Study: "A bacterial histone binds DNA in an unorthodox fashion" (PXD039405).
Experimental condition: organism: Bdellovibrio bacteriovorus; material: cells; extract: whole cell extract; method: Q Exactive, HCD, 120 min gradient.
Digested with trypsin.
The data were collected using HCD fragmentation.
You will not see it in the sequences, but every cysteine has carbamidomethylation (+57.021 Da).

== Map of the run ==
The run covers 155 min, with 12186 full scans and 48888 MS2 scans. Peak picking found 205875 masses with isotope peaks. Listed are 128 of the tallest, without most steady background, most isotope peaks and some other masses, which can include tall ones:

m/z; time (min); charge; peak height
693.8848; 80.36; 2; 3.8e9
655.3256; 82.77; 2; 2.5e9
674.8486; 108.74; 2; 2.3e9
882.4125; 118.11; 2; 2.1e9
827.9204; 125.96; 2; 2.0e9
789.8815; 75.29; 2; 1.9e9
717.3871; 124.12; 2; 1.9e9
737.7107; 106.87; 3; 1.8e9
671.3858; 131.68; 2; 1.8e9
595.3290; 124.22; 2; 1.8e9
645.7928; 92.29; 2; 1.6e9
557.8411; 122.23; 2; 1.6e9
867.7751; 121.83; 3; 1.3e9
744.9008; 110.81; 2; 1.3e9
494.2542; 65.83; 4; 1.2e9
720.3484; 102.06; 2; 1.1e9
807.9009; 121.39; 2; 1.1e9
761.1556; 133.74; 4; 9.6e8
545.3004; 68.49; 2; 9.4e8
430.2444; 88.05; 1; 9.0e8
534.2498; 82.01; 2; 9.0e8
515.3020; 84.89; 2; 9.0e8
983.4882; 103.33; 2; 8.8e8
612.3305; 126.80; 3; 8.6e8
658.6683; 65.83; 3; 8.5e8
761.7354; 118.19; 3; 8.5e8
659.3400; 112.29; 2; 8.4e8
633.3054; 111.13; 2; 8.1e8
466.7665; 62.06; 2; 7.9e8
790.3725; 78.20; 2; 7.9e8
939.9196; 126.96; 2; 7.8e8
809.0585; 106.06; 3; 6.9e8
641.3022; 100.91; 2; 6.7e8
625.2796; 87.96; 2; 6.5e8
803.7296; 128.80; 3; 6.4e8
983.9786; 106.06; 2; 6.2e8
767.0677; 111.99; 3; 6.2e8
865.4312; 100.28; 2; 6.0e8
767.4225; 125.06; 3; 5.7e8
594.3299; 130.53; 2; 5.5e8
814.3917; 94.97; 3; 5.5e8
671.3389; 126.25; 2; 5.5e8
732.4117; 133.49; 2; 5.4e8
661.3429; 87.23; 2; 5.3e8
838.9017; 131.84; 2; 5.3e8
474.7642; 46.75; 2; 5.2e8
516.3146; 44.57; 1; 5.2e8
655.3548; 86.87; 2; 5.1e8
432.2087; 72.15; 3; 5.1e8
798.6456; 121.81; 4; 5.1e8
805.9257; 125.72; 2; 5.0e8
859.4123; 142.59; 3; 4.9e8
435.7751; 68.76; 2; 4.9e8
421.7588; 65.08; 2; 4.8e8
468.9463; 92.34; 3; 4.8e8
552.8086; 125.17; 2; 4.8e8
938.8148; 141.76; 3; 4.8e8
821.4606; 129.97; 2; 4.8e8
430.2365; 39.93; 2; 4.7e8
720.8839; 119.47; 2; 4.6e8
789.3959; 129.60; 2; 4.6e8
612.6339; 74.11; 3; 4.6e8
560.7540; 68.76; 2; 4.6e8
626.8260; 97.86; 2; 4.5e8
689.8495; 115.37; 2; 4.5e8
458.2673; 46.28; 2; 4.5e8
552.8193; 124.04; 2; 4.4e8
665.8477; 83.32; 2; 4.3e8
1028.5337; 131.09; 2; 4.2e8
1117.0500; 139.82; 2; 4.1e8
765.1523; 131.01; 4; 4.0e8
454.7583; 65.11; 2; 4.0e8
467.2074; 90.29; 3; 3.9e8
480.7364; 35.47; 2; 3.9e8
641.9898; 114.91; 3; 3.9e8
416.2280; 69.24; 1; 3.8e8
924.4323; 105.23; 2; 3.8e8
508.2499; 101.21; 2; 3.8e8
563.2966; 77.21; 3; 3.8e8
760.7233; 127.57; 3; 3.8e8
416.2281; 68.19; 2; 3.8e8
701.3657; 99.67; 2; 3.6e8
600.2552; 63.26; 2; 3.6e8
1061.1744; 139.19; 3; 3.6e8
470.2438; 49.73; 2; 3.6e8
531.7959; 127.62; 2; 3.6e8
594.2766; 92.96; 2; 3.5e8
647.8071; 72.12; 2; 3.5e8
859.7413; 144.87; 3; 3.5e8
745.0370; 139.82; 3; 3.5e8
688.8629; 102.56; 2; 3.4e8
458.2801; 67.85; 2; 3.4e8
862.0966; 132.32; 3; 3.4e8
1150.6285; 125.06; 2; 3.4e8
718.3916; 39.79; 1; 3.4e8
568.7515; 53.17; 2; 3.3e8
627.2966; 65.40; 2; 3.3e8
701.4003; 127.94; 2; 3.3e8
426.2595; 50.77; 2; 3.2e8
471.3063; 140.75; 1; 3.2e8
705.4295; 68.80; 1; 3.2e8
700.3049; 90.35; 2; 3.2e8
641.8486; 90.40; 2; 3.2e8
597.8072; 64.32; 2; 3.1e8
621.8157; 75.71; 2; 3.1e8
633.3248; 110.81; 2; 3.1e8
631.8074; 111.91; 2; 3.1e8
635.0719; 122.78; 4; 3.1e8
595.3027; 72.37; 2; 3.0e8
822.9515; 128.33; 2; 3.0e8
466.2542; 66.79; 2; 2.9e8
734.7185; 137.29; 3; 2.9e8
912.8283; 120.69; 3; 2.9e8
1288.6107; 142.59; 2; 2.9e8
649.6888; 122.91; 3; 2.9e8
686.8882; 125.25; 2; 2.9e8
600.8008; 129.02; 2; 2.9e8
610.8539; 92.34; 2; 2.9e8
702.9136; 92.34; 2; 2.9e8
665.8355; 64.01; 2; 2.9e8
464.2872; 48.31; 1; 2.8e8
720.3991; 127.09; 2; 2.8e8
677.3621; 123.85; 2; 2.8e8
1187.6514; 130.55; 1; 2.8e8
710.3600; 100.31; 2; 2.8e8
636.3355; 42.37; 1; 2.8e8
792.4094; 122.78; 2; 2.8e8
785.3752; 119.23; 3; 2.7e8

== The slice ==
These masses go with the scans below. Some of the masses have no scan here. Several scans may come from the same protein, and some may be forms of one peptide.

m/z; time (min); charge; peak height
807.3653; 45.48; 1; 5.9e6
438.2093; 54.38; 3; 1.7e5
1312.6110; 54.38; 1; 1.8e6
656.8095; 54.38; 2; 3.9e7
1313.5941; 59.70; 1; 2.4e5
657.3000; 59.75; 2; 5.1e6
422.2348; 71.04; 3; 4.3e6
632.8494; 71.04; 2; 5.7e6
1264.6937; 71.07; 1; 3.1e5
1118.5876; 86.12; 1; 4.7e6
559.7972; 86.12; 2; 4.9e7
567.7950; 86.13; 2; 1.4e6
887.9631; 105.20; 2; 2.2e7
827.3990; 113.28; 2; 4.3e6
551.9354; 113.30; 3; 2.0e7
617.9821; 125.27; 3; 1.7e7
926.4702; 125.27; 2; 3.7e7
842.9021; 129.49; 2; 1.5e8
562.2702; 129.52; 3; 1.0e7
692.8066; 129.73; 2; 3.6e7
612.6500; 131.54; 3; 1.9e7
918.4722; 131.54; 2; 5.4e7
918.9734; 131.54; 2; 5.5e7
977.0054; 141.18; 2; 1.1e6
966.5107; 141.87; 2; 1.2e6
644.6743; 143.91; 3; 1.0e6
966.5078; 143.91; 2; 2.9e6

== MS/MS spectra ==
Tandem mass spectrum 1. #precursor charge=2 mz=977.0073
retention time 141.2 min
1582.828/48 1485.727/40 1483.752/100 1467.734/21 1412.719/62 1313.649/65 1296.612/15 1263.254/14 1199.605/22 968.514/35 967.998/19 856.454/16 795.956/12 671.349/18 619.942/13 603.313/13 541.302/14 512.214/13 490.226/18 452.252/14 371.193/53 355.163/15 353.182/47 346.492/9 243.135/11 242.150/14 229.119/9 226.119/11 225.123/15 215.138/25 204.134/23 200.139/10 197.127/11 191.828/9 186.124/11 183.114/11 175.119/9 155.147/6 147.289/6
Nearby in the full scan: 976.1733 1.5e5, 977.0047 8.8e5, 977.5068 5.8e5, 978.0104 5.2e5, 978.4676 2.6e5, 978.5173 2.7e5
Marked peaks: 204.134 y2 +GK; 512.214 y5 +GND(na); 1199.605 y11; 1313.649 y12 +N; 1412.719 y13 +V; 1483.752 y14 +A; 1582.828 y15 +V; 243.135 b2 +EL; 371.193 b3 +Q; 541.302 b5 +VA; 186.124 y2-H2O; 1296.612 y12-NH3; 225.123 b2-H2O; 353.182 b3-H2O; 452.252 b4-H2O; 215.138 a2; 967.998 parent-H2O++; 242.150 internal-LQ
Best hit: ELQVAVNFLNSILGNDGK and a sodium ion in place of a proton (+21.982 Da), position not fixed by the fragments [40%]
Source protein: Molybdopterin oxidoreductase, iron-sulfur binding subunit (hmoA, Q6MML9), if the peptide is right

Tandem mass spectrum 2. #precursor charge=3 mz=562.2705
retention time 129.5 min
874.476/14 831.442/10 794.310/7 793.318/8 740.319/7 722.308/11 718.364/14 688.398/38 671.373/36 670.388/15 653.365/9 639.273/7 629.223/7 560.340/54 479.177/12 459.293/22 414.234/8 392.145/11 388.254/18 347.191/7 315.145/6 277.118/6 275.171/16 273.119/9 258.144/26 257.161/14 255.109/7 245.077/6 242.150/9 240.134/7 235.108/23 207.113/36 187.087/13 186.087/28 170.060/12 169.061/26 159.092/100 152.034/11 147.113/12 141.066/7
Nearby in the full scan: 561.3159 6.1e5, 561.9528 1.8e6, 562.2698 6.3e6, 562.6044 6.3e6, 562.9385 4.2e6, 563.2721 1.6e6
Marked peaks: 147.113 y1 +K; 275.171 y2 +Q; 388.254 y3 +L; 459.293 y4 +A; 560.340 y5 +T; 688.398 y6 +Q; 874.476 y7 +W; 186.087 b2 +GQ; 273.119 b3 +S; 257.161 y2-H2O; 258.144 y2-NH3; 670.388 y6-H2O; 671.373 y6-NH3; 169.061 b2-NH3; 255.109 b3-H2O; 793.318 b7-H2O; 207.113 internal-SF-CO; 235.108 internal-SF; 242.150 internal-LQ; 245.077 internal-ED; 277.118 internal-FE; 315.145 internal-WQ; 392.145 internal-FED; 414.234 internal-QTAL; 479.177 internal-SFED; 159.092 imm. W
Best hit: GQSFEDFWQTALQK [99%]
Source protein: Molybdopterin oxidoreductase, iron-sulfur binding subunit (hmoA, Q6MML9)

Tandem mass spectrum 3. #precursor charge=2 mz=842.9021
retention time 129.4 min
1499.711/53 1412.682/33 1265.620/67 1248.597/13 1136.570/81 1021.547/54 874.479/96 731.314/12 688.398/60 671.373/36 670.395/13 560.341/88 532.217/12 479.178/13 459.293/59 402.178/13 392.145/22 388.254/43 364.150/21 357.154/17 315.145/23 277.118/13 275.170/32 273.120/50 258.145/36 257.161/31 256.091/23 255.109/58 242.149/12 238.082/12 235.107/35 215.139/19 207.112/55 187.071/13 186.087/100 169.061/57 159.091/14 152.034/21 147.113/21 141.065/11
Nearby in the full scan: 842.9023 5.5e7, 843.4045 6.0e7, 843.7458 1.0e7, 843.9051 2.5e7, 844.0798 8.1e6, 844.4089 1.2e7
Same neutral mass as scan 2, in a different charge state and at about the same time. Recurring here: that scan's b3, y1, y2, y3, y4, y5, y6 and y7.
Marked peaks: 147.113 y1 +K; 275.170 y2 +Q; 388.254 y3 +L; 459.293 y4 +A; 560.341 y5 +T; 688.398 y6 +Q; 874.479 y7 +W; 1021.547 y8 +F; 1136.570 y9 +D; 1265.620 y10 +E; 1412.682 y11 +F; 1499.711 y12 +S; 186.087 b2 +GQ; 273.120 b3 +S; 257.161 y2-H2O; 258.145 y2-NH3; 670.395 y6-H2O; 671.373 y6-NH3; 1248.597 y10-NH3; 169.061 b2-NH3; 255.109 b3-H2O; 256.091 b3-NH3; 402.178 b4-H2O; 207.112 internal-SF-CO; 235.107 internal-SF; 242.149 internal-LQ; 277.118 internal-FE; 315.145 internal-WQ; 364.150 internal-SFE; 392.145 internal-FED; 479.178 internal-SFED; 159.091 imm. W
Best hit: GQSFEDFWQTALQK [99%]
Source protein: Molybdopterin oxidoreductase, iron-sulfur binding subunit (hmoA, Q6MML9)

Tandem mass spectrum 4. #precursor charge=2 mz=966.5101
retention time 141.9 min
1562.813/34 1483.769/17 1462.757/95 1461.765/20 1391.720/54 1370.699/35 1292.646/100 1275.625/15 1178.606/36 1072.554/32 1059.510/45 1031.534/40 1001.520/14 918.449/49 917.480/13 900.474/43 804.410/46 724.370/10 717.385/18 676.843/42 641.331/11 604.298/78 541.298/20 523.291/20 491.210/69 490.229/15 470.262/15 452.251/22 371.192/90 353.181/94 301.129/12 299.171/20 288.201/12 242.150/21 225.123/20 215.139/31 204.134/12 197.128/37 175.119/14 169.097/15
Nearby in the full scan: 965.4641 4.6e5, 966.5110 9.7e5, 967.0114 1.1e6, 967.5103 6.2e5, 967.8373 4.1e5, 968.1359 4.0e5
Marked peaks: 204.134 y2 +GK; 491.210 y5 +GN(deam)D; 604.298 y6 +L; 717.385 y7 +I; 804.410 y8 +S; 918.449 y9 +N; 1031.534 y10 +L; 1178.606 y11 +F; 1292.646 y12 +N; 1391.720 y13 +V; 1462.757 y14 +A; 371.192 b3 +ELQ; 470.262 b4 +V; 541.298 b5 +A; 1275.625 y12-NH3; 225.123 b2-H2O; 353.181 b3-H2O; 452.251 b4-H2O; 523.291 b5-H2O; 215.139 a2; 242.150 internal-LQ; 299.171 internal-QVA
Best hit: ELQVAVNFLNSILGN(deam)DGK [90%]
Source protein: Molybdopterin oxidoreductase, iron-sulfur binding subunit (hmoA, Q6MML9)

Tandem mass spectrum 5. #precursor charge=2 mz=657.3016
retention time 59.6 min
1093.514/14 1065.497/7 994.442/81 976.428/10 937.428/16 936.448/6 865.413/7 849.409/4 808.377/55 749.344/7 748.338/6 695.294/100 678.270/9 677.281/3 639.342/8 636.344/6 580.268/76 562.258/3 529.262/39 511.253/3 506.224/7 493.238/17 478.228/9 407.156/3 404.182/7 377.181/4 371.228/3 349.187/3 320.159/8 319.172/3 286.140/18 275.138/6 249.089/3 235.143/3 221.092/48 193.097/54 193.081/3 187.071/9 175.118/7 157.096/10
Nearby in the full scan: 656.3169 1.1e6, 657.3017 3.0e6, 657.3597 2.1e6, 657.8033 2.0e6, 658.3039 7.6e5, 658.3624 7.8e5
Marked peaks: 175.118 y1 +R; 349.187 y3 +SS; 493.238 y5 +GS; 580.268 y6 +S; 695.294 y7 +N(deam); 808.377 y8 +I; 937.428 y9 +E; 994.442 y10 +G; 1093.514 y11 +V; 221.092 b2 +GY; 320.159 b3 +V; 377.181 b4 +G; 506.224 b5 +E; 562.258 y6-H2O; 677.281 y7-H2O; 678.270 y7-NH3; 976.428 y10-H2O; 193.097 a2; 478.228 a5; 157.096 internal-VG; 187.071 internal-GE; 286.140 internal-VGE
Best hit: GYVGEIN(deam)SGSSSR [99%]
Source protein: Molybdopterin oxidoreductase, iron-sulfur binding subunit (hmoA, Q6MML9)

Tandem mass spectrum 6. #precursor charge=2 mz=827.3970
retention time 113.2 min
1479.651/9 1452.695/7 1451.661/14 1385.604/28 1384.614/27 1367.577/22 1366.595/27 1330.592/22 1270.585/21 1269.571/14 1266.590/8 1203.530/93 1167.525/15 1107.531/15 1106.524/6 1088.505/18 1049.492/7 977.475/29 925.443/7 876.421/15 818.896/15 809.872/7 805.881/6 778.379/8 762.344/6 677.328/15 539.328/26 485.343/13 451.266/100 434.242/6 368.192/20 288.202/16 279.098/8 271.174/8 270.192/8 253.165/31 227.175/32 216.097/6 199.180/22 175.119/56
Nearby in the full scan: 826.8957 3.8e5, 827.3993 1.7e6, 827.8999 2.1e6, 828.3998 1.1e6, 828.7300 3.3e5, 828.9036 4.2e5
Marked peaks: 175.119 y1 +R; 288.202 y2 +L; 451.266 y3 +Y; 876.421 y6 +FYD; 977.475 y7 +T; 1106.524 y8 +E; 1269.571 y9 +Y; 1384.614 y10 +D; 270.192 b2 +LR; 677.328 b5 +DYE; 778.379 b6 +T; 925.443 b7 +F; 1088.505 b8 +Y; 1203.530 b9 +D; 1366.595 b10 +Y; 1479.651 b11 +L; 271.174 y2-NH3; 434.242 y3-NH3; 1367.577 y10-NH3; 762.344 y11-NH3++; 253.165 b2-NH3; 368.192 b3-NH3; 818.896 parent-NH3++; 279.098 internal-DY; 1270.585 y9 iso1
Best hit: LRDYETFYDYLR [99%]
Source protein: Molybdopterin oxidoreductase, iron-sulfur binding subunit (hmoA, Q6MML9)

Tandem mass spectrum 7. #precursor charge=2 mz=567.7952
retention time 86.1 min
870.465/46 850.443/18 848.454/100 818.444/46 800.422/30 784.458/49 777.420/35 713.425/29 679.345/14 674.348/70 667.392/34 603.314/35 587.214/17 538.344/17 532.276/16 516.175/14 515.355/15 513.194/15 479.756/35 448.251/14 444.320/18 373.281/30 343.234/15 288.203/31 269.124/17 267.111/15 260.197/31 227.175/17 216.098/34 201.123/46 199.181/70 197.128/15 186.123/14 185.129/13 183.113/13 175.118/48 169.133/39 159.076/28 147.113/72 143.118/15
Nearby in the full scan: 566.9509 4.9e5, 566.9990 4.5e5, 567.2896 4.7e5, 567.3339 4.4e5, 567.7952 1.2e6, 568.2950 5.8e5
Marked peaks: 147.113 y1 +K; 260.197 y2 +I; 373.281 y3 +L; 444.320 y4 +A; 515.355 y5 +A; 777.420 y7 +DM(ox); 848.454 y8 +A; 532.276 y10++ +SQ; 159.076 b2 +AS; 784.458 y8-CH4SO; 479.756 y9-H2O++; 269.124 b3-H2O
Best hit: ASQADM(ox)AALIK [99%]
Source protein: Molybdopterin oxidoreductase, iron-sulfur binding subunit (hmoA, Q6MML9)

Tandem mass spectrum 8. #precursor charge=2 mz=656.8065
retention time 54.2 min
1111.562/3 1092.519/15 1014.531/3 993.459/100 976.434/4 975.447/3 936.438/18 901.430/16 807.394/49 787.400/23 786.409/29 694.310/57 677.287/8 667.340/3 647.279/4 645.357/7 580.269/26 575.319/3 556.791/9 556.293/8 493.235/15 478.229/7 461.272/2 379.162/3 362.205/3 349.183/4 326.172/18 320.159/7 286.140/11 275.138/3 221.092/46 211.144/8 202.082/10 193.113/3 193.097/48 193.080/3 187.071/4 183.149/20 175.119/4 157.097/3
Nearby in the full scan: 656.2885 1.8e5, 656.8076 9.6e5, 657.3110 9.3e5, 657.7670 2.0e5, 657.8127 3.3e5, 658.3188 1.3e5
Relative to scan 5, the neutral mass is about 0.99 Da lighter. Recurring here: scan 5's b2, b3, y1, y3, y5 and y6. Moved by the same mass: that scan's y7 to 694.310, y8 to 807.394, y9 to 936.438, y10 to 993.459, y11 to 1092.519.
Marked peaks: 175.119 y1 +R; 349.183 y3 +SS; 493.235 y5 +GS; 580.269 y6 +S; 694.310 y7 +N; 807.394 y8 +I; 936.438 y9 +E; 993.459 y10 +G; 1092.519 y11 +V; 221.092 b2 +GY; 320.159 b3 +V; 677.287 y7-NH3; 975.447 y10-H2O; 976.434 y10-NH3; 193.097 a2; 157.097 internal-VG; 187.071 internal-GE; 286.140 internal-VGE
Best hit: GYVGEINSGSSSR [90%]
Source protein: Molybdopterin oxidoreductase, iron-sulfur binding subunit (hmoA, Q6MML9)
Probable second peptide in the scan: SNPIDPNNVNTK (2+, m/z 656.83): 202.082 b2; 362.205 y3; 461.272 y4; 786.409 y7; 901.430 y8

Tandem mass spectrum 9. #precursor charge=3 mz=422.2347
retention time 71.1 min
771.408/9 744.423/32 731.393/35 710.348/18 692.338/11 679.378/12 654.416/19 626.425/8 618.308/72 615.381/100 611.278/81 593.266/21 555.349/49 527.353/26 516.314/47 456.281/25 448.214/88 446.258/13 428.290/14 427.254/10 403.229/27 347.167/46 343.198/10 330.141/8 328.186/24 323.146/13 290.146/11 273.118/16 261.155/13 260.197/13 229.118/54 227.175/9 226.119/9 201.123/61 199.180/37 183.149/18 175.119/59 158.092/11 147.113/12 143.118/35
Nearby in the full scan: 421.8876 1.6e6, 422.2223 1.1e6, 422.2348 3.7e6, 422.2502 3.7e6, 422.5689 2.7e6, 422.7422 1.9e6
Marked peaks: 175.119 y1 +R; 290.146 y2 +D; 347.167 y3 +G; 448.214 y4 +T; 611.278 y5 +Y; 710.348 y6 +V; 343.198 b3 +KVD; 456.281 b4 +L; 555.349 b5 +V; 654.416 b6 +V; 158.092 y1-NH3; 273.118 y2-NH3; 330.141 y3-NH3; 593.266 y5-H2O; 692.338 y6-H2O; 428.290 a4; 527.353 a5; 626.425 a6; 201.123 internal-DL-CO; 229.118 internal-DL; 328.186 internal-VDL; 427.254 internal-VDLV
Best hit: KVDLVVYTGDR [99%]
Source protein: Molybdopterin oxidoreductase, iron-sulfur binding subunit (hmoA, Q6MML9)

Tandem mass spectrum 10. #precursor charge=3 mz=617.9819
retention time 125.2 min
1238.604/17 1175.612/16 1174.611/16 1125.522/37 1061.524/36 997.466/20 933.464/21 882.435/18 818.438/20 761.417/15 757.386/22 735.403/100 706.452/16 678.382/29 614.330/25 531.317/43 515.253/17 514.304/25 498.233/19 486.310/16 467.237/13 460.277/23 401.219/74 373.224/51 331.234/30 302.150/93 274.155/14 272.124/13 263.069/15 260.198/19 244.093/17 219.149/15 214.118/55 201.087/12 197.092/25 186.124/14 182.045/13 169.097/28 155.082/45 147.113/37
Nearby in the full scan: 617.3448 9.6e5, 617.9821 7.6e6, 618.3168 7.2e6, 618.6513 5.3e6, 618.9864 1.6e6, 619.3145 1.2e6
Marked peaks: 147.113 y1 +K; 260.198 y2 +I; 331.234 y3 +A; 460.277 y4 +E; 531.317 y5 +A; 678.382 y6 +F; 735.403 y7 +G; 882.435 y8 +M(ox); 997.466 y9 +D; 1125.522 y11 +GA; 1238.604 y12 +L; 214.118 b2 +VN; 614.330 b6; 818.438 y8-CH4SO; 933.464 y9-CH4SO; 1061.524 y11-CH4SO; 1174.611 y12-CH4SO; 197.092 b2-NH3; 498.233 b5-NH3; 186.124 a2; 155.082 internal-PG; 201.087 internal-AE; 244.093 internal-GAD; 263.069 internal-DM(ox); 272.124 internal-AEA; 302.150 internal-PGF; 401.219 internal-PGFV; 514.304 internal-PGFVL; 1175.612 y12-CH4SO iso1
Best hit: VNPGFVLGADM(ox)GFAEAIK [99%]
Source protein: Molybdopterin oxidoreductase, iron-sulfur binding subunit (hmoA, Q6MML9)

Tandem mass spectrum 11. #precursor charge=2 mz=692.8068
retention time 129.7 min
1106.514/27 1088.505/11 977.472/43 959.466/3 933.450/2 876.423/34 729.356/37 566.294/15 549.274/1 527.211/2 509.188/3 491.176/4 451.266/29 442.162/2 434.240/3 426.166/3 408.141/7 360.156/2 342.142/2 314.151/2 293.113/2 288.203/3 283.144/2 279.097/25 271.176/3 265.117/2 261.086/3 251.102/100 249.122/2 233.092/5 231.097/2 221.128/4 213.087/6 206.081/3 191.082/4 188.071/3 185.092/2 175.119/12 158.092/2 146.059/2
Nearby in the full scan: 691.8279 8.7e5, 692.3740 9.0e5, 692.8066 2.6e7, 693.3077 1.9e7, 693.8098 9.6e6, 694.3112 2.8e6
Against scan 6, this peptide measures about 269.18 Da lighter. Recurring here: that scan's y1, y2, y3, y6, y7 and y8. Shifted by that mass: that scan's b5 to 408.141 (b3 here), b6 to 509.188 (b4 here).
Marked peaks: 175.119 y1 +R; 288.203 y2 +L; 451.266 y3 +Y; 566.294 y4 +D; 729.356 y5 +Y; 876.423 y6 +F; 977.472 y7 +T; 1106.514 y8 +E; 279.097 b2 +DY; 408.141 b3 +E; 509.188 b4 +T; 158.092 y1-NH3; 271.176 y2-NH3; 434.240 y3-NH3; 959.466 y7-H2O; 1088.505 y8-H2O; 261.086 b2-H2O; 491.176 b4-H2O; 251.102 a2; 213.087 internal-ET-H2O; 221.128 internal-TF-CO; 231.097 internal-ET; 249.122 internal-TF; 265.117 internal-YE-CO; 293.113 internal-YE; 426.166 internal-FYD; 442.162 internal-YDY; 527.211 internal-TFYD
Best hit: DYETFYDYLR [99%]
Source protein: Molybdopterin oxidoreductase, iron-sulfur binding subunit (hmoA, Q6MML9)

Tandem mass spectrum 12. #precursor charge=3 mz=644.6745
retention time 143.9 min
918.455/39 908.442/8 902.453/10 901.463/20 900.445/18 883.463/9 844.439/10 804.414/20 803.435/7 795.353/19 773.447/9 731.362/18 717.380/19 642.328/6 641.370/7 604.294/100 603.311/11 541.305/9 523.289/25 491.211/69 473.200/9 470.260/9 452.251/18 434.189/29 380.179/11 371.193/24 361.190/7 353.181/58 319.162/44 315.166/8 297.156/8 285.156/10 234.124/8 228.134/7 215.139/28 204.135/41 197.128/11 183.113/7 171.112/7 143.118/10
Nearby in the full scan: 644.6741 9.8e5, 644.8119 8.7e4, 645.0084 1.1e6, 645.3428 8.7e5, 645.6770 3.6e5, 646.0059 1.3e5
The same neutral mass as scan 4, in a different charge state, but 2 min later. The peaks in common include scan 4's b3, b4, y2, y5, y6, y7, y8 and y9.
Marked peaks: 204.135 y2 +GK; 319.162 y3 +D; 434.189 y4 +N(deam); 491.211 y5 +G; 604.294 y6 +L; 717.380 y7 +I; 804.414 y8 +S; 918.455 y9 +N; 371.193 b3 +ELQ; 470.260 b4 +V; 473.200 y5-H2O; 900.445 y9-H2O; 353.181 b3-H2O; 452.251 b4-H2O; 523.289 b5-H2O; 883.463 b8-H2O; 215.139 a2; 143.118 internal-VA-CO; 171.112 internal-VA; 228.134 internal-QV; 285.156 internal-AVN; 297.156 internal-LNS-H2O; 315.166 internal-LNS; 361.190 internal-VNF
Best hit: ELQVAVNFLNSILGN(deam)DGK [99%]
Source protein: Molybdopterin oxidoreductase, iron-sulfur binding subunit (hmoA, Q6MML9)

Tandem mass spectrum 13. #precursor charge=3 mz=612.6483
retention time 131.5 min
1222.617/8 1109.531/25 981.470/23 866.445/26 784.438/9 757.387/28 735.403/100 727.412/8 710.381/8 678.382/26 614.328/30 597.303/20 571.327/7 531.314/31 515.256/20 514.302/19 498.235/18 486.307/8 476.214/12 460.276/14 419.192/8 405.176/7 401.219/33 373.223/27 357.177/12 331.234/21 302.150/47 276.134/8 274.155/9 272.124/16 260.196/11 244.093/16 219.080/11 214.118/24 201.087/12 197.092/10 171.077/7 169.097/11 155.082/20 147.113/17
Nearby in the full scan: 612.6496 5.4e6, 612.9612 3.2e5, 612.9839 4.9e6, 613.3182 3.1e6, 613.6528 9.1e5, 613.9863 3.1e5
Relative to scan 10, this peptide measures about 16.00 Da lighter. Recurring here: that scan's b6, y1, y2, y3, y4, y5, y6 and y7. Moved by the same mass: that scan's y8 to 866.445, y9 to 981.470, y11 to 1109.531, y12 to 1222.617.
Marked peaks: 147.113 y1 +K; 260.196 y2 +I; 331.234 y3 +A; 460.276 y4 +E; 531.314 y5 +A; 678.382 y6 +F; 735.403 y7 +G; 866.445 y8 +M; 981.470 y9 +D; 1109.531 y11 +GA; 1222.617 y12 +L; 214.118 b2 +VN; 515.256 b5 +PGF; 614.328 b6 +V; 727.412 b7 +L; 784.438 b8 +G; 197.092 b2-NH3; 498.235 b5-NH3; 597.303 b6-NH3; 710.381 b7-NH3; 155.082 internal-PG; 201.087 internal-AE; 244.093 internal-GAD; 272.124 internal-AEA; 276.134 internal-GFA; 302.150 internal-PGF; 357.177 internal-LGAD; 401.219 internal-PGFV; 405.176 internal-GFAE; 419.192 internal-FAEA; 514.302 internal-PGFVL; 571.327 internal-PGFVLG
Best hit: VNPGFVLGADMGFAEAIK [99%]
Source protein: Molybdopterin oxidoreductase, iron-sulfur binding subunit (hmoA, Q6MML9)

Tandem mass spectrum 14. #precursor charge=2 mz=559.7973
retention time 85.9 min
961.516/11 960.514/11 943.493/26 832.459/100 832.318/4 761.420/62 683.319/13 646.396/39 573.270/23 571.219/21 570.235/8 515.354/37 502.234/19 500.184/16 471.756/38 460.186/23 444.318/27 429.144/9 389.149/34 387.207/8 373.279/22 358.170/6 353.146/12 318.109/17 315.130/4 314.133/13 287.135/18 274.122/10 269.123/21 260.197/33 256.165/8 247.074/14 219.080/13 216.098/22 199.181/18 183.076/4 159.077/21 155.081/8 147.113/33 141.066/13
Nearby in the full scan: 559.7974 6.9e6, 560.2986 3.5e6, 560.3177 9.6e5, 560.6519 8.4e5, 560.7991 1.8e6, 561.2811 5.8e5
Compared with scan 7, this peptide measures about 16.00 Da lighter. Recurring here: that scan's b2, y1, y2, y3, y4 and y5. Moved by the same mass: scan 7's y7 to 761.420, y8 to 832.459.
Marked peaks: 147.113 y1 +K; 260.197 y2 +I; 373.279 y3 +L; 444.318 y4 +A; 515.354 y5 +A; 646.396 y6 +M; 761.420 y7 +D; 832.459 y8 +A; 960.514 y9 +Q; 159.077 b2 +AS; 287.135 b3 +Q; 358.170 b4 +A; 943.493 y9-NH3; 471.756 y9-H2O++; 141.066 b2-H2O; 269.123 b3-H2O; 216.098 internal-SQ; 219.080 internal-DM-CO; 247.074 internal-DM; 256.165 internal-AAL; 274.122 internal-MAA; 315.130 internal-QAD; 318.109 internal-ADM; 387.207 internal-MAAL; 389.149 internal-ADMA; 961.516 y9 iso1
Best hit: ASQADMAALIK [99%]
Source protein: Molybdopterin oxidoreductase, iron-sulfur binding subunit (hmoA, Q6MML9)

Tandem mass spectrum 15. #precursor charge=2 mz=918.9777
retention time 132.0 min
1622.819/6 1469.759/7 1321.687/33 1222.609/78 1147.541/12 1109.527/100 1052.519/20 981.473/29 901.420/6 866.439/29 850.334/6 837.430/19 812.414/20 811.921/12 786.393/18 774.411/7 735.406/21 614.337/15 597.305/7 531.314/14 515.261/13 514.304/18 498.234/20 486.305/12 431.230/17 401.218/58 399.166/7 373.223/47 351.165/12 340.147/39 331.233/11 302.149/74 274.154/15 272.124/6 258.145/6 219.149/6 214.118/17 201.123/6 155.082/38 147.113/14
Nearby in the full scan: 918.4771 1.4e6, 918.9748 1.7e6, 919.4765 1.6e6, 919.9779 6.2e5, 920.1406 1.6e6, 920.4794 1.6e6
Marked peaks: 147.113 y1 +K; 331.233 y3 +AI; 531.314 y5 +AE; 735.406 y7 +GF; 866.439 y8 +M; 981.473 y9 +D; 1052.519 y10 +A; 1109.527 y11 +G; 1222.609 y12 +L; 1321.687 y13 +V; 1622.819 y16 +PGF; 811.921 y16++; 214.118 b2 +VN; 515.261 b5 +PGF; 614.337 b6 +V; 351.165 b4-NH3; 498.234 b5-NH3; 597.305 b6-NH3; 155.082 internal-PG; 272.124 internal-AEA; 302.149 internal-PGF; 401.218 internal-PGFV; 514.304 internal-PGFVL
Best hit: VNPGFVLGADMGFAEAIK via the M+1 peak [98%]
Source protein: Molybdopterin oxidoreductase, iron-sulfur binding subunit (hmoA, Q6MML9)

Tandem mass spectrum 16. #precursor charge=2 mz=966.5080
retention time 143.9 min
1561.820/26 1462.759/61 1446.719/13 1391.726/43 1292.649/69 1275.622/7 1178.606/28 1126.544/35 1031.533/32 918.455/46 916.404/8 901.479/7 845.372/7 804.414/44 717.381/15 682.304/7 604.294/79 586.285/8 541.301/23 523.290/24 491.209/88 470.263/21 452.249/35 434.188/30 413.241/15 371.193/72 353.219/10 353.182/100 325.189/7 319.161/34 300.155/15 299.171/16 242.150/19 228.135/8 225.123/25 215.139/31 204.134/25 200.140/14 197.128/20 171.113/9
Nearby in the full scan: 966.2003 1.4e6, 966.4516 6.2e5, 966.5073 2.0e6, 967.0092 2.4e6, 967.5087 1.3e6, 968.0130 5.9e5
The same neutral mass as scan 12, in a different charge state and at about the same time. Recurring here: that scan's y2, y3, y4, y5, y6, y7, y8 and y9.
Marked peaks: 204.134 y2 +GK; 319.161 y3 +D; 434.188 y4 +N(deam); 491.209 y5 +G; 604.294 y6 +L; 717.381 y7 +I; 804.414 y8 +S; 918.455 y9 +N; 1031.533 y10 +L; 1178.606 y11 +F; 1292.649 y12 +N; 1391.726 y13 +V; 1462.759 y14 +A; 1561.820 y15 +V; 371.193 b3 +ELQ; 470.263 b4 +V; 541.301 b5 +A; 901.479 b8 +VNF; 586.285 y6-H2O; 1275.622 y12-NH3; 225.123 b2-H2O; 353.182 b3-H2O; 452.249 b4-H2O; 523.290 b5-H2O; 215.139 a2; 171.113 internal-VA; 200.140 internal-QV-CO; 228.135 internal-QV; 242.150 internal-LQ; 299.171 internal-QVA
Best hit: ELQVAVNFLNSILGN(deam)DGK [99%]
Source protein: Molybdopterin oxidoreductase, iron-sulfur binding subunit (hmoA, Q6MML9)

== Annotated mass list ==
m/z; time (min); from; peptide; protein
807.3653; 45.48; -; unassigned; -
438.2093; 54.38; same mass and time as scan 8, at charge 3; GYVGEINSGSSSR; hmoA
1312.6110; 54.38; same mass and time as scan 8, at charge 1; GYVGEINSGSSSR; hmoA
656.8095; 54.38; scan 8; GYVGEINSGSSSR; hmoA
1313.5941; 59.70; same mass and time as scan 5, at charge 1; GYVGEIN(deam)SGSSSR; hmoA
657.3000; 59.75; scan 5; GYVGEIN(deam)SGSSSR; hmoA
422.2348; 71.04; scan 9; KVDLVVYTGDR; hmoA
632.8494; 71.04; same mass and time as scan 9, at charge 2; KVDLVVYTGDR; hmoA
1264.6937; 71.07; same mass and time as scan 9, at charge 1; KVDLVVYTGDR; hmoA
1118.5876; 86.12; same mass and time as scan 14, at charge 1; ASQADMAALIK; hmoA
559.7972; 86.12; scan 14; ASQADMAALIK; hmoA
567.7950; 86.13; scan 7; ASQADM(ox)AALIK; hmoA
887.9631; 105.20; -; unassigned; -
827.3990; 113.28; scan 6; LRDYETFYDYLR; hmoA
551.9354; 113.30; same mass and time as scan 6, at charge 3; LRDYETFYDYLR; hmoA
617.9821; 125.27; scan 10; VNPGFVLGADM(ox)GFAEAIK; hmoA
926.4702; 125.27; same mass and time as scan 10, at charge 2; VNPGFVLGADM(ox)GFAEAIK; hmoA
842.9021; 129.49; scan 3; GQSFEDFWQTALQK; hmoA
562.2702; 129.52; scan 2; GQSFEDFWQTALQK; hmoA
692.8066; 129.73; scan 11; DYETFYDYLR; hmoA
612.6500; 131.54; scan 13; VNPGFVLGADMGFAEAIK; hmoA
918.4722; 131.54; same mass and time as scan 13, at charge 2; VNPGFVLGADMGFAEAIK; hmoA
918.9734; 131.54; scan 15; VNPGFVLGADMGFAEAIK via the M+1 peak; hmoA
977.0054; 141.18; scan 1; ELQVAVNFLNSILGNDGK + a sodium ion in place of a proton (+21.982 Da) (site open) (only a guess); hmoA, if the peptide is right
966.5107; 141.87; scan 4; ELQVAVNFLNSILGN(deam)DGK; hmoA
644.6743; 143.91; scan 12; ELQVAVNFLNSILGN(deam)DGK; hmoA
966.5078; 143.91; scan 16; ELQVAVNFLNSILGN(deam)DGK; hmoA

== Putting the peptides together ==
- Scans 2, 3, 4, 5, 6, 7, 8, 9, 10, 11, 12, 13, 14, 15 and 16: 8 peptides of Molybdopterin oxidoreductase, iron-sulfur binding subunit (hmoA, Q6MML9). These scans cover residues 387-404, 417-427, 442-470, 535-546 and 560-586 of its 1033 residues. Scan 1 may belong here too.